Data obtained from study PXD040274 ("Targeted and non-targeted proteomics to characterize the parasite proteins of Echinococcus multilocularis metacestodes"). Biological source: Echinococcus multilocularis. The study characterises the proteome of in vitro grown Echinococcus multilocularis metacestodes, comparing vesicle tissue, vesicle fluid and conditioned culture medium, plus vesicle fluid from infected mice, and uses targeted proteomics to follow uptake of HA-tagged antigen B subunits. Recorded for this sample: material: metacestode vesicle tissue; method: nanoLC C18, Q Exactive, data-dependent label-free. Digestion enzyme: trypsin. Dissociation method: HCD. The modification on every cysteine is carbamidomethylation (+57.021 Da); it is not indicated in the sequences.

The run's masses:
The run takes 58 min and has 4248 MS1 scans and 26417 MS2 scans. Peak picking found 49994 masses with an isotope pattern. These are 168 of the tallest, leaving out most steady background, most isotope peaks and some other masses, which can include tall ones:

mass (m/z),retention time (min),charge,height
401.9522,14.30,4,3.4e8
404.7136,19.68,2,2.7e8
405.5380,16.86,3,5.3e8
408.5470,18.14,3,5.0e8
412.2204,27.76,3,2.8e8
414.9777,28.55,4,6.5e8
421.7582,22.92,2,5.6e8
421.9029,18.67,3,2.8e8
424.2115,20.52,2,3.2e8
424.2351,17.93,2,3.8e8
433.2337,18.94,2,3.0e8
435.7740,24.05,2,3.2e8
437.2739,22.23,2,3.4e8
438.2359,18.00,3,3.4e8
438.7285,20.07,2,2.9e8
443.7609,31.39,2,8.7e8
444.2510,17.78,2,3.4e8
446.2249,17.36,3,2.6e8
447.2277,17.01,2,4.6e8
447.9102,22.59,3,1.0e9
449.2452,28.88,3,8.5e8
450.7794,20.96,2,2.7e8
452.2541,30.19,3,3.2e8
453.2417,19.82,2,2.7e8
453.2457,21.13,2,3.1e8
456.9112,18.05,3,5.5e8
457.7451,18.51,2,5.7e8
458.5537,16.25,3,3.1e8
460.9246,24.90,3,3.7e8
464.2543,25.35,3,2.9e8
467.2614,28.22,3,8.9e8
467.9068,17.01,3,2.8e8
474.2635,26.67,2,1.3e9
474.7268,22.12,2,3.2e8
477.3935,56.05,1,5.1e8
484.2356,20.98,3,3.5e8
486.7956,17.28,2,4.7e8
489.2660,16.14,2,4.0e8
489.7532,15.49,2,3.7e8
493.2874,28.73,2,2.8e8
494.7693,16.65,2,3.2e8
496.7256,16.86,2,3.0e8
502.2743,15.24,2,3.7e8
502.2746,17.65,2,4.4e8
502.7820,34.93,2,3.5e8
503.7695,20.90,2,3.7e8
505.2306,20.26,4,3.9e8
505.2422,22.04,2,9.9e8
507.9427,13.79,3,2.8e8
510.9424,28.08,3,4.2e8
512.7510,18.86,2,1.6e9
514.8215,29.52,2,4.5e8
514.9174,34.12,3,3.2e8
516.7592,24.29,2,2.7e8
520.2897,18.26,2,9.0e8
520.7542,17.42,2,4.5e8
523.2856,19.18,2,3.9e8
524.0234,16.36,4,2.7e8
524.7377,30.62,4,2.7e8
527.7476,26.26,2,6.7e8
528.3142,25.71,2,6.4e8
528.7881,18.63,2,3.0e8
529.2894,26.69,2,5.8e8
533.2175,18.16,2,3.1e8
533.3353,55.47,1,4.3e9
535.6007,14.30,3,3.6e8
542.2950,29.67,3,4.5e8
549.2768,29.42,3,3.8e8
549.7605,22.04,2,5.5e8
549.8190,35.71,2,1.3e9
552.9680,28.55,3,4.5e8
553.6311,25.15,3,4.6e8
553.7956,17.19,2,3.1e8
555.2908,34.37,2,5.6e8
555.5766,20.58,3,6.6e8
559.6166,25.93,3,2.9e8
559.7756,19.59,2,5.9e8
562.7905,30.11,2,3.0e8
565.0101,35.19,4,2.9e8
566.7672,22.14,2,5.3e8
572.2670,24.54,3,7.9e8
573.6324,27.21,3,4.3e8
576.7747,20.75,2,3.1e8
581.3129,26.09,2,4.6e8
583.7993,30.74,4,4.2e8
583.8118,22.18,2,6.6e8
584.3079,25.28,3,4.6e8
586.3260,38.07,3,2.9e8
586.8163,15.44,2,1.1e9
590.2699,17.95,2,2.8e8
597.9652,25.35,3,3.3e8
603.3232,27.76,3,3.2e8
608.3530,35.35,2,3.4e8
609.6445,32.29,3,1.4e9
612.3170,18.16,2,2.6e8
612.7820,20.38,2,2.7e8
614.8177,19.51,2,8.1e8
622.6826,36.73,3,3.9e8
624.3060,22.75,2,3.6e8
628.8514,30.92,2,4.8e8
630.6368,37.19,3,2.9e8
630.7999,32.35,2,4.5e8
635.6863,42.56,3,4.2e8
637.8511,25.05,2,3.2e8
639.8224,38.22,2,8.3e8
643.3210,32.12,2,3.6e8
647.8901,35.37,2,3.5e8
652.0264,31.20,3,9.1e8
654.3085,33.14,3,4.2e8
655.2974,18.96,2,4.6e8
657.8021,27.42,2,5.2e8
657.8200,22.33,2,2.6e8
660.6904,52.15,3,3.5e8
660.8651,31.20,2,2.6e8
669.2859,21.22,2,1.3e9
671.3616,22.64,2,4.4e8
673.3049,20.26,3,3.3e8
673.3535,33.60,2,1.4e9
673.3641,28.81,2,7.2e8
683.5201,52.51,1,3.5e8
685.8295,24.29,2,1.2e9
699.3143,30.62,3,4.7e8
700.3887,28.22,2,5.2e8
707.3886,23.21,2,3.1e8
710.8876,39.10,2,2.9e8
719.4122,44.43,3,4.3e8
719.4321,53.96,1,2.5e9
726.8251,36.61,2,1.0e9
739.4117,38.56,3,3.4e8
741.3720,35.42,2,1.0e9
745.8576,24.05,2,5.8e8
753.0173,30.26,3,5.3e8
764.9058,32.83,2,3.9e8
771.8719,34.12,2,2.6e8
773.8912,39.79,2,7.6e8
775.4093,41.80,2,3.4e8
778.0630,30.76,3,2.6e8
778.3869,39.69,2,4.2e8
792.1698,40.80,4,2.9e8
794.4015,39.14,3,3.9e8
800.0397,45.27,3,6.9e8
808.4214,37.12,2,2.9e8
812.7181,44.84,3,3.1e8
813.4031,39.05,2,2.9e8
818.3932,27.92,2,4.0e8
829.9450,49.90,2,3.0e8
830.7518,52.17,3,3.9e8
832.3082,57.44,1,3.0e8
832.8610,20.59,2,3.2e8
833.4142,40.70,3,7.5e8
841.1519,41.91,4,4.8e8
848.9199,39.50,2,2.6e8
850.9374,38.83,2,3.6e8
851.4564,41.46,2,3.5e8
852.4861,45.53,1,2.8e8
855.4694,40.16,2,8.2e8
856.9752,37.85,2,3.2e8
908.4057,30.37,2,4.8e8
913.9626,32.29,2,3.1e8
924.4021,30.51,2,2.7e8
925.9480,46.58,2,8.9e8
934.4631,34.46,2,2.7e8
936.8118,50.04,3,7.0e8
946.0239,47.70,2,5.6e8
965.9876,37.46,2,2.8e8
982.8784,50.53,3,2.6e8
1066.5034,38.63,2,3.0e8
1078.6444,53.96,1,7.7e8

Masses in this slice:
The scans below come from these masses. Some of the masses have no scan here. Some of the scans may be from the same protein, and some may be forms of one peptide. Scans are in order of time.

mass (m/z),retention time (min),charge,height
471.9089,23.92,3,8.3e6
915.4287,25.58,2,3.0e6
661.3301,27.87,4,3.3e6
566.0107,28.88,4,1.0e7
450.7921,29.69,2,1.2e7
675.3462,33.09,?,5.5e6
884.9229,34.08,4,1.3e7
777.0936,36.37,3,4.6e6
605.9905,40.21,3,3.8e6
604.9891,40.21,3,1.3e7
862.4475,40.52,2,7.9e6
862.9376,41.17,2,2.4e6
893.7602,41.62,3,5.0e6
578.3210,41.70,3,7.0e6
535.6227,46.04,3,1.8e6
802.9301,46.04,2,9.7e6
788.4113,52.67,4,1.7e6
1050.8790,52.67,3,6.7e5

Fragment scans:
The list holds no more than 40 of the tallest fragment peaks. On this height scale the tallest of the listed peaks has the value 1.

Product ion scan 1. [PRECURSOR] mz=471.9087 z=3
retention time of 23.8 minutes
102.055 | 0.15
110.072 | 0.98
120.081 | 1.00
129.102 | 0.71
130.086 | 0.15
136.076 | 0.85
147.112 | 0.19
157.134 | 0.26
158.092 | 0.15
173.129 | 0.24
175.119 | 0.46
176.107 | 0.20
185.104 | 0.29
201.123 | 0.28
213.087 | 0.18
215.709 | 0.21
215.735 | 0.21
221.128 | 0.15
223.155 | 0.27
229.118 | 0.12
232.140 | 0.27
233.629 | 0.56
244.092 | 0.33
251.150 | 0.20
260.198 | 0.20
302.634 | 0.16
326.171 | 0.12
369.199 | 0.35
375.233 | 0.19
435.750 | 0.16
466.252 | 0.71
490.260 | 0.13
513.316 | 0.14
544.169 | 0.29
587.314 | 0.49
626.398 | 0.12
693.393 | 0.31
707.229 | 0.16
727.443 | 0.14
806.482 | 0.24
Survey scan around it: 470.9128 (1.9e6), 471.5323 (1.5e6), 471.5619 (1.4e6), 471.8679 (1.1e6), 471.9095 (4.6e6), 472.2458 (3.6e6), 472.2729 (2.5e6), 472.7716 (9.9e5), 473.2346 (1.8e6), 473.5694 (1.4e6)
Peak assignments: y1 = 175.119, y2 = 232.140, y3 = 369.199, y3++ = 185.104, y4 = 466.252, y4++ = 233.629, y1-NH3 = 158.092, int. LDP = 326.171, immonium E = 102.055, immonium H = 110.072, immonium Y = 136.076
Candidate: KYDIEALDPHGR
ID confidence: fairly confident

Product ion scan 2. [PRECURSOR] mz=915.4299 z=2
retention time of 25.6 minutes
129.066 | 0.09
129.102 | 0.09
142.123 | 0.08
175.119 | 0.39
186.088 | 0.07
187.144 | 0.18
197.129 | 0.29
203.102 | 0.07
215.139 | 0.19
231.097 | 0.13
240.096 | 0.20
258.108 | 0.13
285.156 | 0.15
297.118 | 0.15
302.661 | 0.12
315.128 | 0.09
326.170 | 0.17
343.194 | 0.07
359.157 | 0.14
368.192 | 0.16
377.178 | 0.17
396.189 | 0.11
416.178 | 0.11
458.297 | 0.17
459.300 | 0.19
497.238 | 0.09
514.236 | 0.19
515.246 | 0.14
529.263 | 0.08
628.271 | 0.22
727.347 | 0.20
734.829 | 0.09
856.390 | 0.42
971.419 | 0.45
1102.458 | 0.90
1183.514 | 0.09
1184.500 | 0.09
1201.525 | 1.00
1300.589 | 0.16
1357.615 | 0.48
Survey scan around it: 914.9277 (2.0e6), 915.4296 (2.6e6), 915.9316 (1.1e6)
Peak assignments: y1 = 175.119, y3 = 377.178, y4 = 514.236, y6 = 727.347, y7 = 856.390, y8 = 971.419, y9 = 1102.458, y10 = 1201.525, y11 = 1300.589, y12 = 1357.615, b2 = 215.139, b5 = 529.263, y10-H2O = 1183.514, y10-NH3 = 1184.500, y13-NH3++ = 734.829, b2-H2O = 197.129, b3-H2O = 326.170, a2 = 187.144, int. QG = 186.088, int. TE-CO = 203.102, int. TE = 231.097, int. EQ-H2O = 240.096, int. EQ = 258.108, int. QGV = 285.156, int. EQG-H2O = 297.118, int. EQG = 315.128, int. TEQ = 359.157, int. TEQG = 416.178
Candidate: ITEQGVVMDEVNHSDR at M+1
ID confidence: confident

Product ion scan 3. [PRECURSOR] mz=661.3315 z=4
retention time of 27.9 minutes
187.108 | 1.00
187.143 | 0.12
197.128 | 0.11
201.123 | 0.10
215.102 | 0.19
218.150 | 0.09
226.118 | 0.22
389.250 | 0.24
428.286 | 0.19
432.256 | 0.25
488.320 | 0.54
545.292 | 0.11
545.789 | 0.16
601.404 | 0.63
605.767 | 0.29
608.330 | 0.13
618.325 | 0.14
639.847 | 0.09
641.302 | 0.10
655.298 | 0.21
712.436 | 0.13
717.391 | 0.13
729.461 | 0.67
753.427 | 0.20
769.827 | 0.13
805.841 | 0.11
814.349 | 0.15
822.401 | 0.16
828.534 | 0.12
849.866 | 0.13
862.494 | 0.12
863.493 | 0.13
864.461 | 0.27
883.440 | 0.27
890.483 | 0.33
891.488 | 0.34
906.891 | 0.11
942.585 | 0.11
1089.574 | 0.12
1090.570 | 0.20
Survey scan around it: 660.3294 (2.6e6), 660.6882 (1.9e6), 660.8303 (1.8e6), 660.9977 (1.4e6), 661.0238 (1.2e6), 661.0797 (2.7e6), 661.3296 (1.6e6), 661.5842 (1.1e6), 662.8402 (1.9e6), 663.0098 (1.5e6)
Peak assignments: y3 = 389.250, y4 = 488.320, y5 = 601.404, y6 = 729.461, y7 = 828.534, b10++ = 605.767, b11++ = 655.298, b14++ = 814.349, b15++ = 849.866, b16++ = 906.891, y6-NH3 = 712.436, b13-H2O++ = 769.827, b14-NH3++ = 805.841, int. VT = 201.123
Candidate: KENINGHECQVCSAANVQIVTLR at M+2
ID confidence: fairly confident

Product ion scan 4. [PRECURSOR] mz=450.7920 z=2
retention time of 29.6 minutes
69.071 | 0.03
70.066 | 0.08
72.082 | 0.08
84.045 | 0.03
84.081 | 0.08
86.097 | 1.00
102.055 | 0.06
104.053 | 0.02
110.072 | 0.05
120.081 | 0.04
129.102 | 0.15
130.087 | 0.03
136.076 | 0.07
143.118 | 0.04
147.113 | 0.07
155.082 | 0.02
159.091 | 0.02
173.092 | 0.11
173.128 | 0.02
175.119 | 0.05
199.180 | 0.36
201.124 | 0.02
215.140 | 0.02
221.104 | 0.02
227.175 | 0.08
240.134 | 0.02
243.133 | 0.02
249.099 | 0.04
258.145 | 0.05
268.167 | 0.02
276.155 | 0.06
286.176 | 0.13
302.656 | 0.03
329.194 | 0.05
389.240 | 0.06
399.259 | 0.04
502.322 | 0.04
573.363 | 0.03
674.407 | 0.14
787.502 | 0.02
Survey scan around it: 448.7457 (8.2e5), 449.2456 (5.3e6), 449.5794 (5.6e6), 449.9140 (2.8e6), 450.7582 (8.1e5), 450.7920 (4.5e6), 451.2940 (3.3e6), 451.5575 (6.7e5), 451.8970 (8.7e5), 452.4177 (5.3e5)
Peak assignments: y1 = 147.113, y2 = 276.155, y3 = 389.240, y4 = 502.322, y5 = 573.363, y6 = 674.407, b2 = 227.175, b4 = 399.259, y1-H2O = 129.102, y1-NH3 = 130.087, y2-H2O = 258.145, y6-NH3++ = 329.194, a2 = 199.180, int. TA-H2O = 155.082, int. TA = 173.092, int. IT = 215.140, int. LE = 243.133, int. ITA-H2O = 268.167, int. ITA = 286.176, immonium E-H2O = 84.045, immonium K-NH3 = 84.081, immonium L/I = 86.097, immonium E = 102.055
Candidate: IITALLEK
ID confidence: confident

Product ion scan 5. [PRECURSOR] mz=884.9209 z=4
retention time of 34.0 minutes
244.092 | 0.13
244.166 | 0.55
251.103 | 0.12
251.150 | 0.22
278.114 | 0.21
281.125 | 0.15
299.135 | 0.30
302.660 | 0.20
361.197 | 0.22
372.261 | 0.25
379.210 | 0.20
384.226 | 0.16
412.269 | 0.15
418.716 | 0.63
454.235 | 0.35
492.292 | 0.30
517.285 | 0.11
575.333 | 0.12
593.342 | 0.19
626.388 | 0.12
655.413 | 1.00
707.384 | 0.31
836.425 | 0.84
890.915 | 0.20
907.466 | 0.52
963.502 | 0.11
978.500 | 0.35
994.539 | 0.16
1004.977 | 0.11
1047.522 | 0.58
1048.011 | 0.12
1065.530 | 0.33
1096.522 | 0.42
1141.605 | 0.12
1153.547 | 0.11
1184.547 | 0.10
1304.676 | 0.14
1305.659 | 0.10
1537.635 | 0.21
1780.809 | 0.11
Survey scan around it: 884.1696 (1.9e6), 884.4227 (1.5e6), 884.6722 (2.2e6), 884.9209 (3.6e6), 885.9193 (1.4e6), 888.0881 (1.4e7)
Peak assignments: y2 = 244.166, y3 = 372.261, y6 = 655.413, y9 = 994.539, y10 = 1141.605, y11 = 1304.676, y15 = 1780.809, y15++ = 890.915, y19++ = 1096.522, y20++ = 1153.547, b2 = 251.150, b3 = 379.210, b4 = 492.292, b5 = 593.342, b6 = 707.384, b7 = 836.425, b7++ = 418.716, b8 = 907.466, b8++ = 454.235, b9 = 978.500, b10 = 1065.530, b3-H2O = 361.197, b5-H2O = 575.333, b10-H2O = 1047.522, int. NE = 244.092, int. SY = 251.103, int. YN = 278.114, int. NPS-H2O = 281.125, int. NPS = 299.135
Candidate: HIQITNEAASYNPSNITMEDYFSHDPSVKPK at M+3
ID confidence: leaning
Not ruled out: HIQITNEAASYN(deam)PSNITMEDYFSHDPSVKPK at M+2 [doubtful]
Either deamidation, or the instrument picked a heavier isotope.

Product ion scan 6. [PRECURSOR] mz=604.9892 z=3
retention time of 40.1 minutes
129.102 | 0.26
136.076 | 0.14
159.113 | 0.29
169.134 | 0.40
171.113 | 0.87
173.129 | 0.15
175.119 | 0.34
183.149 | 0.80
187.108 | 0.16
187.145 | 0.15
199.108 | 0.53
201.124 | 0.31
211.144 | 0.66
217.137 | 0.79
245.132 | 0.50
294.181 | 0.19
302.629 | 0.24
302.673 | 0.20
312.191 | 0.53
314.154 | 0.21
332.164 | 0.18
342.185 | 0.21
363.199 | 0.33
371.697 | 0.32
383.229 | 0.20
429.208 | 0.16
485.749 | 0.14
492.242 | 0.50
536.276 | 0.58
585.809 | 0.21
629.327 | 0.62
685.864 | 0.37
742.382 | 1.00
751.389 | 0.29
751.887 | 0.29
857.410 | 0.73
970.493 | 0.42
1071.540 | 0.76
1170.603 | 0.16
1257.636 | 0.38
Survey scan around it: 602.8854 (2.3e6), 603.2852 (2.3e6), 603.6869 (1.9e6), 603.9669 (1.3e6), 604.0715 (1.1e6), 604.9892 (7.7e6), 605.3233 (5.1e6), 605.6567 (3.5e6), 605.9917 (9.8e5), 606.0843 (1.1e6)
Peak assignments: y1 = 175.119, y3 = 363.199, y4 = 492.242, y6 = 742.382, y6++ = 371.697, y7 = 857.410, y7++ = 429.208, y8 = 970.493, y8++ = 485.749, y9 = 1071.540, y9++ = 536.276, y10 = 1170.603, y10++ = 585.809, y11 = 1257.636, y11++ = 629.327, y12++ = 685.864, y13++ = 751.389, b2 = 199.108, b3 = 312.191, b3-H2O = 294.181, a2 = 171.113, int. SV-CO = 159.113, int. LS-CO = 173.129, int. PL-CO = 183.149, int. SV = 187.108, int. LS = 201.124, int. PL = 211.144, int. LM-CO = 217.137, int. LM = 245.132, int. MLS-H2O = 314.154, int. MLS = 332.164, int. PLM = 342.185, y13++ isotope = 751.887
Candidate: TPLMLSVTLDHLESTR
ID confidence: confident

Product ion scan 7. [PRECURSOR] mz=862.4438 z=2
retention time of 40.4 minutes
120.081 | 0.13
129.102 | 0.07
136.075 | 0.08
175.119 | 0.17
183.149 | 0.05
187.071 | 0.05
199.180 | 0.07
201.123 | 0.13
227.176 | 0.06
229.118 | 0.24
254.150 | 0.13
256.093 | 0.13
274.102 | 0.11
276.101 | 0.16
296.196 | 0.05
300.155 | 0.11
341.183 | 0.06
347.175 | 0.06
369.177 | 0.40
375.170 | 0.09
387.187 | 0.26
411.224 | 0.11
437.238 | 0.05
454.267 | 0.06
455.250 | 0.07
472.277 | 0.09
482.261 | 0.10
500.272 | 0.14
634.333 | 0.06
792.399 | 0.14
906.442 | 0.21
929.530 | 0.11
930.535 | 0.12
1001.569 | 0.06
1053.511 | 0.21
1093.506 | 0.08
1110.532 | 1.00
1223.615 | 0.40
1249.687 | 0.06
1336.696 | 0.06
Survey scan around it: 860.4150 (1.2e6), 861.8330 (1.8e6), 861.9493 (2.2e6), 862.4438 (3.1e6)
Peak assignments: y1 = 175.119, y5 = 634.333, y7 = 792.399, y8 = 906.442, y9 = 1053.511, y10 = 1110.532, y11 = 1223.615, y12 = 1336.696, b2 = 229.118, b3 = 300.155, b4 = 387.187, b5 = 500.272, y10-NH3 = 1093.506, b4-H2O = 369.177, b5-H2O = 482.261, a2 = 201.123, a5 = 472.277, int. DA = 187.071, int. LI-CO = 199.180, int. LI = 227.176, int. DAS-H2O = 256.093, int. DAS = 274.102, immonium F = 120.081
Candidate: IDASLIGFNGTSSWVR at M+1
ID confidence: confident

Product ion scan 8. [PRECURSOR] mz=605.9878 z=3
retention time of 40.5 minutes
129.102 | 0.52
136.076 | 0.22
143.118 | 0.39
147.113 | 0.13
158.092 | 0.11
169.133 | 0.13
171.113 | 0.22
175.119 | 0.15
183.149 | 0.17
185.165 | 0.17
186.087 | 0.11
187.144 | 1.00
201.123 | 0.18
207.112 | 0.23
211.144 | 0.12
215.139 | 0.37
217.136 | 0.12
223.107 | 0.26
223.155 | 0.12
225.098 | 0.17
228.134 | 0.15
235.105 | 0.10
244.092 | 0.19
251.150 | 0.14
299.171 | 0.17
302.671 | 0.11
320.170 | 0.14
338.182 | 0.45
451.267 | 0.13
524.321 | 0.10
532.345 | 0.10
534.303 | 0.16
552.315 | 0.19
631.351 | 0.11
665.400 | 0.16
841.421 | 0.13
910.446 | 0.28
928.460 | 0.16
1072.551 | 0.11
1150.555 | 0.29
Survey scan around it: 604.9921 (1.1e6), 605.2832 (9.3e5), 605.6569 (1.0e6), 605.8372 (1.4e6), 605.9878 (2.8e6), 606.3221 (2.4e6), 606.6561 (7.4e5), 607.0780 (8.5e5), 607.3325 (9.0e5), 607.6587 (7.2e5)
Peak assignments: y1 = 175.119, y1-NH3 = 158.092, a2 = 171.113
Candidate: TPLMLSVTLDHLESTR at M+3
ID confidence: tentative

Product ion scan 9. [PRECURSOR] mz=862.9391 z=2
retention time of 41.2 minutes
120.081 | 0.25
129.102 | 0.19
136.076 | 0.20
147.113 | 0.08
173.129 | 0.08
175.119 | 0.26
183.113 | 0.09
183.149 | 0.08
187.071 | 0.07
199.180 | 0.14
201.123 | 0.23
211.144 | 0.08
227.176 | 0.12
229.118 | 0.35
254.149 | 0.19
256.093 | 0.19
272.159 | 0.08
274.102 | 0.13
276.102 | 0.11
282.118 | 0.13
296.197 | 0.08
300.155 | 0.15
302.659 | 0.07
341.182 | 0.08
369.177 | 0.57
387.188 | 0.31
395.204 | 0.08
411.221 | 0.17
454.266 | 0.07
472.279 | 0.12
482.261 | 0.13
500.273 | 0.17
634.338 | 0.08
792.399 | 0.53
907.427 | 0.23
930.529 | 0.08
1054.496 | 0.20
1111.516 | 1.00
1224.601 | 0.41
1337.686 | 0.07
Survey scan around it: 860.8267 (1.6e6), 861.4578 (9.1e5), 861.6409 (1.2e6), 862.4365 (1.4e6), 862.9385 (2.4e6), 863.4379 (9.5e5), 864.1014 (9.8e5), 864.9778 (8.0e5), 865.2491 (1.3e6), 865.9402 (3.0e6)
Peak assignments: y1 = 175.119, y5 = 634.338, y7 = 792.399, y8 = 907.427, y9 = 1054.496, y10 = 1111.516, y11 = 1224.601, y12 = 1337.686, b2 = 229.118, b3 = 300.155, b4 = 387.188, b5 = 500.273, b4-H2O = 369.177, b5-H2O = 482.261, a2 = 201.123, a3 = 272.159, a5 = 472.279, int. DA = 187.071, int. LI-CO = 199.180, int. LI = 227.176, int. DAS-H2O = 256.093, int. DAS = 274.102, immonium F = 120.081
Candidate: IDASLIGFN(deam)GTSSWVR at M+1
ID confidence: leaning

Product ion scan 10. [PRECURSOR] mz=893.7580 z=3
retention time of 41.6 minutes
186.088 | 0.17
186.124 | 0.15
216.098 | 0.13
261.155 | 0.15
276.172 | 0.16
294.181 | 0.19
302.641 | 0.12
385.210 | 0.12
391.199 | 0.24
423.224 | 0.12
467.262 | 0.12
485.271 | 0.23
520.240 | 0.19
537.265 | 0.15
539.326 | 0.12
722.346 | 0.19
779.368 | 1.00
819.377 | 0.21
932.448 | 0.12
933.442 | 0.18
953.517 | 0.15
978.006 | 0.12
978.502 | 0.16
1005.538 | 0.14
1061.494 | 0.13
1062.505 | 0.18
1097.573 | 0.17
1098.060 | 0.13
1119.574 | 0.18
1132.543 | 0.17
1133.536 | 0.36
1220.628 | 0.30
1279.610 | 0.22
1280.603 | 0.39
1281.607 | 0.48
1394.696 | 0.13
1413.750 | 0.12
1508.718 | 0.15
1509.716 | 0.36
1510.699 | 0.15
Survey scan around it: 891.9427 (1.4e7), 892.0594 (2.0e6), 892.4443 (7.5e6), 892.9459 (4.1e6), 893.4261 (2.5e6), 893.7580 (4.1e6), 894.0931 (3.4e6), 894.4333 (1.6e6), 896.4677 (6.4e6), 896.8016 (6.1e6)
Peak assignments: y3 = 423.224, y4 = 537.265, y6 = 722.346, y7 = 779.368, y9 = 1005.538, y10 = 1119.574, y11 = 1220.628, b2 = 186.088, y4-NH3 = 520.240, y13-NH3 = 1413.750
Candidate: ANSGNDSSTVSNNPLTNLLGGQNFEK at M+1
ID confidence: tentative
Not ruled out: ANSGNDSSTVSN(deam)NPLTNLLGGQNFEK [doubtful]; ANSGN(deam)DSSTVSNNPLTNLLGGQNFEK [doubtful]; ANSGNDSSTVSNN(deam)PLTNLLGGQNFEK [doubtful]
Either deamidation, or the instrument picked a heavier isotope.

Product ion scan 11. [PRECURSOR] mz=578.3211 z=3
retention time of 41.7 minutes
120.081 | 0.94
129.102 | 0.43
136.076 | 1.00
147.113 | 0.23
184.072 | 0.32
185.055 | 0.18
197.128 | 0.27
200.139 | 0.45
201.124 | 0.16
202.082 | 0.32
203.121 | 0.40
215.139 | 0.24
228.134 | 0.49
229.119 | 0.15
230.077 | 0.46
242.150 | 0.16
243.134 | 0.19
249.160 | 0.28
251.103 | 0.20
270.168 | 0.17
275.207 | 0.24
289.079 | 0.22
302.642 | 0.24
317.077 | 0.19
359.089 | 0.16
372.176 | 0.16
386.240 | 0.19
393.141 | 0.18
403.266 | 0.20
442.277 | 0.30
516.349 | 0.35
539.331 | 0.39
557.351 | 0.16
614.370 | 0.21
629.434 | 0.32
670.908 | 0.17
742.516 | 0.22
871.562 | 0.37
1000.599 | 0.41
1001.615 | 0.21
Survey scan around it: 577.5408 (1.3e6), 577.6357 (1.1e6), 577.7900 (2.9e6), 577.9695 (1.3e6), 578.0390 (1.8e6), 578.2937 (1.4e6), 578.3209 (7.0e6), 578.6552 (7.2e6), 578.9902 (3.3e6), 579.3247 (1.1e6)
Peak assignments: y1 = 147.113, y2 = 275.207, y3 = 403.266, y4 = 516.349, y5 = 629.434, y6 = 742.516, y7 = 871.562, y8 = 1000.599, y9++ = 557.351, y10++ = 614.370, y11++ = 670.908, b2 = 230.077, b3 = 393.141, y1-H2O = 129.102, y3-NH3 = 386.240, a2 = 202.082, int. LN-CO = 200.139, int. LE-CO = 215.139, int. LN = 228.134, int. LQ = 242.150, int. LE = 243.134, int. LEE = 372.176, immonium Y = 136.076
Candidate: NDYLNLEELLLQKK
ID confidence: confident

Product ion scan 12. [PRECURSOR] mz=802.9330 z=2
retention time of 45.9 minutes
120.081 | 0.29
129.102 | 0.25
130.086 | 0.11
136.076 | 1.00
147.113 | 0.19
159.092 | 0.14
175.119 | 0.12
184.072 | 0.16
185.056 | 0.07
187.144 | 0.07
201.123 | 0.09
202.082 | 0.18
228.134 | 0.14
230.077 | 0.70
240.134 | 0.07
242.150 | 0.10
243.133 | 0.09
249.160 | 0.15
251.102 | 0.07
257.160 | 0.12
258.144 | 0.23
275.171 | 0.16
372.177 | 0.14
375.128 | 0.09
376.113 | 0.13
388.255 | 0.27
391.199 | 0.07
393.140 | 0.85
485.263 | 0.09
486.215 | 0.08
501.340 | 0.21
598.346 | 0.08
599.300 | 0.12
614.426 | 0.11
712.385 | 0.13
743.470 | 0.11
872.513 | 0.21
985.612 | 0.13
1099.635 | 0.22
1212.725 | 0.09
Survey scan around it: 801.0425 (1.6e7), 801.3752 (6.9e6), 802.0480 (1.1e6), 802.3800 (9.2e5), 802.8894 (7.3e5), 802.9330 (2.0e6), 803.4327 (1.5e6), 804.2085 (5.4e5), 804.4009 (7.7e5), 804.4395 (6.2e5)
Against scan 11, this peptide measures about 128.09 Da lighter. Recurring here: that scan's b2, b3 and y1. Shifted by that mass: that scan's y3 to 275.171 (y2 here), y4 to 388.255 (y3 here), y5 to 501.340 (y4 here), y6 to 614.426 (y5 here), y7 to 743.470 (y6 here).
Peak assignments: y1 = 147.113, y2 = 275.171, y3 = 388.255, y4 = 501.340, y5 = 614.426, y6 = 743.470, y7 = 872.513, y9 = 1099.635, y10 = 1212.725, b2 = 230.077, b3 = 393.140, y1-H2O = 129.102, y1-NH3 = 130.086, y2-H2O = 257.160, y2-NH3 = 258.144, y10-NH3++ = 598.346, b3-H2O = 375.128, b3-NH3 = 376.113, a2 = 202.082, int. LN = 228.134, int. LQ = 242.150, int. LE = 243.133, int. LEE = 372.177, int. YLN = 391.199, int. LEEL = 485.263, immonium Y = 136.076
Candidate: NDYLNLEELLLQK
ID confidence: confident

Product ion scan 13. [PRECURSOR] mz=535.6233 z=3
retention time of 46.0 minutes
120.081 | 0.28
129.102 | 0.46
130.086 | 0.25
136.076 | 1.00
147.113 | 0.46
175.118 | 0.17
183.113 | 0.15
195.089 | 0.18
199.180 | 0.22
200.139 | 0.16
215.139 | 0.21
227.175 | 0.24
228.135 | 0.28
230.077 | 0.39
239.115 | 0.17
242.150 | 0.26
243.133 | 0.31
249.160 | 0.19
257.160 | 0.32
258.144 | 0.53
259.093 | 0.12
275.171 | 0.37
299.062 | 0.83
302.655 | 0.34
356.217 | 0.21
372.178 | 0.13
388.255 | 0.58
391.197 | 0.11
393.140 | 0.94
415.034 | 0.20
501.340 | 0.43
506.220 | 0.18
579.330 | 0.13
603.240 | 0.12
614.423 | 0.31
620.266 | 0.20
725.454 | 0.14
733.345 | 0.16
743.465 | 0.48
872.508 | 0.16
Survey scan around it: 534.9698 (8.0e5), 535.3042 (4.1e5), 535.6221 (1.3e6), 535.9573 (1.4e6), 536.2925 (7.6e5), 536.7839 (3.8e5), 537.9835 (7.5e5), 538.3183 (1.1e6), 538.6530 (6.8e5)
The same neutral mass as scan 12, in a different charge state and at about the same time. Shared peaks include scan 12's b3, y1, y2, y3, y4, y5, y6 and y7.
Peak assignments: y1 = 147.113, y2 = 275.171, y3 = 388.255, y4 = 501.340, y5 = 614.423, y6 = 743.465, y7 = 872.508, b2 = 230.077, b3 = 393.140, b4 = 506.220, b5 = 620.266, b6 = 733.345, y1-H2O = 129.102, y1-NH3 = 130.086, y2-H2O = 257.160, y2-NH3 = 258.144, y6-H2O = 725.454, b5-NH3 = 603.240, int. LL-CO = 199.180, int. LN-CO = 200.139, int. LE-CO = 215.139, int. LL = 227.175, int. LN = 228.135, int. LQ = 242.150, int. LE = 243.133, int. EE = 259.093, int. ELL = 356.217, int. LEE = 372.178, int. YLN = 391.197, immonium Y = 136.076
Candidate: NDYLNLEELLLQK
ID confidence: confident

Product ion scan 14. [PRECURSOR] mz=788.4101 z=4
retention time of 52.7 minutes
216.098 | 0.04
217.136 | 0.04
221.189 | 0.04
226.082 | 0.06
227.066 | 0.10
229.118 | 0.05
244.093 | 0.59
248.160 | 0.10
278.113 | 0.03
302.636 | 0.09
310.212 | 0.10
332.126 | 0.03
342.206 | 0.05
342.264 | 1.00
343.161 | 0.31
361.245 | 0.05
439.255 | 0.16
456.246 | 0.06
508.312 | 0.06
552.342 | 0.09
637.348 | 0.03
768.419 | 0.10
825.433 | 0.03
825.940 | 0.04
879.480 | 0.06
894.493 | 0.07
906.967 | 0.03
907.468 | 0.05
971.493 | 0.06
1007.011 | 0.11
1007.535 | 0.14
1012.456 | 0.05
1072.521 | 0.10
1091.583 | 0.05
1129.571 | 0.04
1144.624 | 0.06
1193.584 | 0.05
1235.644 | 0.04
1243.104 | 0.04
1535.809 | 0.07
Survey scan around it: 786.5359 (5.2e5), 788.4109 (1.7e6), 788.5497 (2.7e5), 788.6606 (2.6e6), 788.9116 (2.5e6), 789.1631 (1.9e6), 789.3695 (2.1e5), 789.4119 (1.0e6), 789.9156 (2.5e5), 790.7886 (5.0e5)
Peak assignments: y2 = 248.160, y3 = 361.245, y4 = 508.312, y5 = 637.348, y7 = 879.480, y9 = 1144.624, y12 = 1535.809, y12++ = 768.419, y13++ = 825.433, y14++ = 906.967, y15++ = 971.493, y16++ = 1007.011, y19++ = 1193.584, y20++ = 1243.104, b2 = 244.093, b3 = 343.161, b4 = 456.246, b8 = 894.493, b18++ = 1072.521, b2-H2O = 226.082, b2-NH3 = 227.066, a2 = 216.098, int. VE = 229.118, int. YN = 278.113, int. VLP = 310.212, int. MAE = 332.126, int. PIVE = 439.255, int. PIVEL = 552.342, y13++ isotope = 825.940, y14++ isotope = 907.468
Candidate: DQVLPIVELMAEYNPFFHKLEEFLTK
ID confidence: confident

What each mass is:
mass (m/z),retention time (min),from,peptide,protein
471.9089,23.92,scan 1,KYDIEALDPHGR,Ankyrin repeat domain containing protein (A0A087VZT6)
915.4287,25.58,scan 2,ITEQGVVMDEVNHSDR at M+1,Ankyrin repeat domain containing protein (A0A087VZT6)
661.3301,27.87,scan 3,KENINGHECQVCSAANVQIVTLR at M+2,Ankyrin repeat domain containing protein (A0A087VZT6)
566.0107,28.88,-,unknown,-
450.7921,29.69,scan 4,IITALLEK,Ankyrin repeat domain containing protein (A0A087VZT6)
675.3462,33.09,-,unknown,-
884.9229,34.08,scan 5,HIQITNEAASYNPSNITMEDYFSHDPSVKPK at M+3 (uncertain),Ankyrin repeat domain containing protein (A0A087VZT6)
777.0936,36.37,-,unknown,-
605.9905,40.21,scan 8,TPLMLSVTLDHLESTR at M+3 (only a guess),"Ankyrin repeat domain containing protein (A0A087VZT6), if the peptide is right"
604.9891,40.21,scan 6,TPLMLSVTLDHLESTR,Ankyrin repeat domain containing protein (A0A087VZT6)
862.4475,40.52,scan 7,IDASLIGFNGTSSWVR at M+1,Ankyrin repeat domain containing protein (A0A087VZT6)
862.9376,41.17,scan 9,IDASLIGFN(deam)GTSSWVR at M+1 (uncertain),"Ankyrin repeat domain containing protein (A0A087VZT6), if the peptide is right"
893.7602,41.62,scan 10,ANSGNDSSTVSNNPLTNLLGGQNFEK at M+1 (uncertain),Ankyrin repeat domain containing protein (A0A087VZT6)
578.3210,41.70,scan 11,NDYLNLEELLLQKK,Ankyrin repeat domain containing protein (A0A087VZT6)
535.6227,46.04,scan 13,NDYLNLEELLLQK,Ankyrin repeat domain containing protein (A0A087VZT6)
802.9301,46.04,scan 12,NDYLNLEELLLQK,Ankyrin repeat domain containing protein (A0A087VZT6)
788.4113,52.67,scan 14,DQVLPIVELMAEYNPFFHKLEEFLTK,Ankyrin repeat domain containing protein (A0A087VZT6)
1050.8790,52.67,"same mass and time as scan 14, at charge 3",DQVLPIVELMAEYNPFFHKLEEFLTK,Ankyrin repeat domain containing protein (A0A087VZT6)

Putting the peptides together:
- Scans 1, 2, 3, 4, 5, 6, 7, 10, 11, 12, 13 and 14: 11 peptides of Ankyrin repeat domain containing protein (EmuJ_000151300, A0A087VZT6). These scans cover residues 19-59, 109-116, 158-173, 182-197, 289-311, 329-354, 357-387 and 419-444 of its 679 residues. Scans 8 and 9 may belong here too.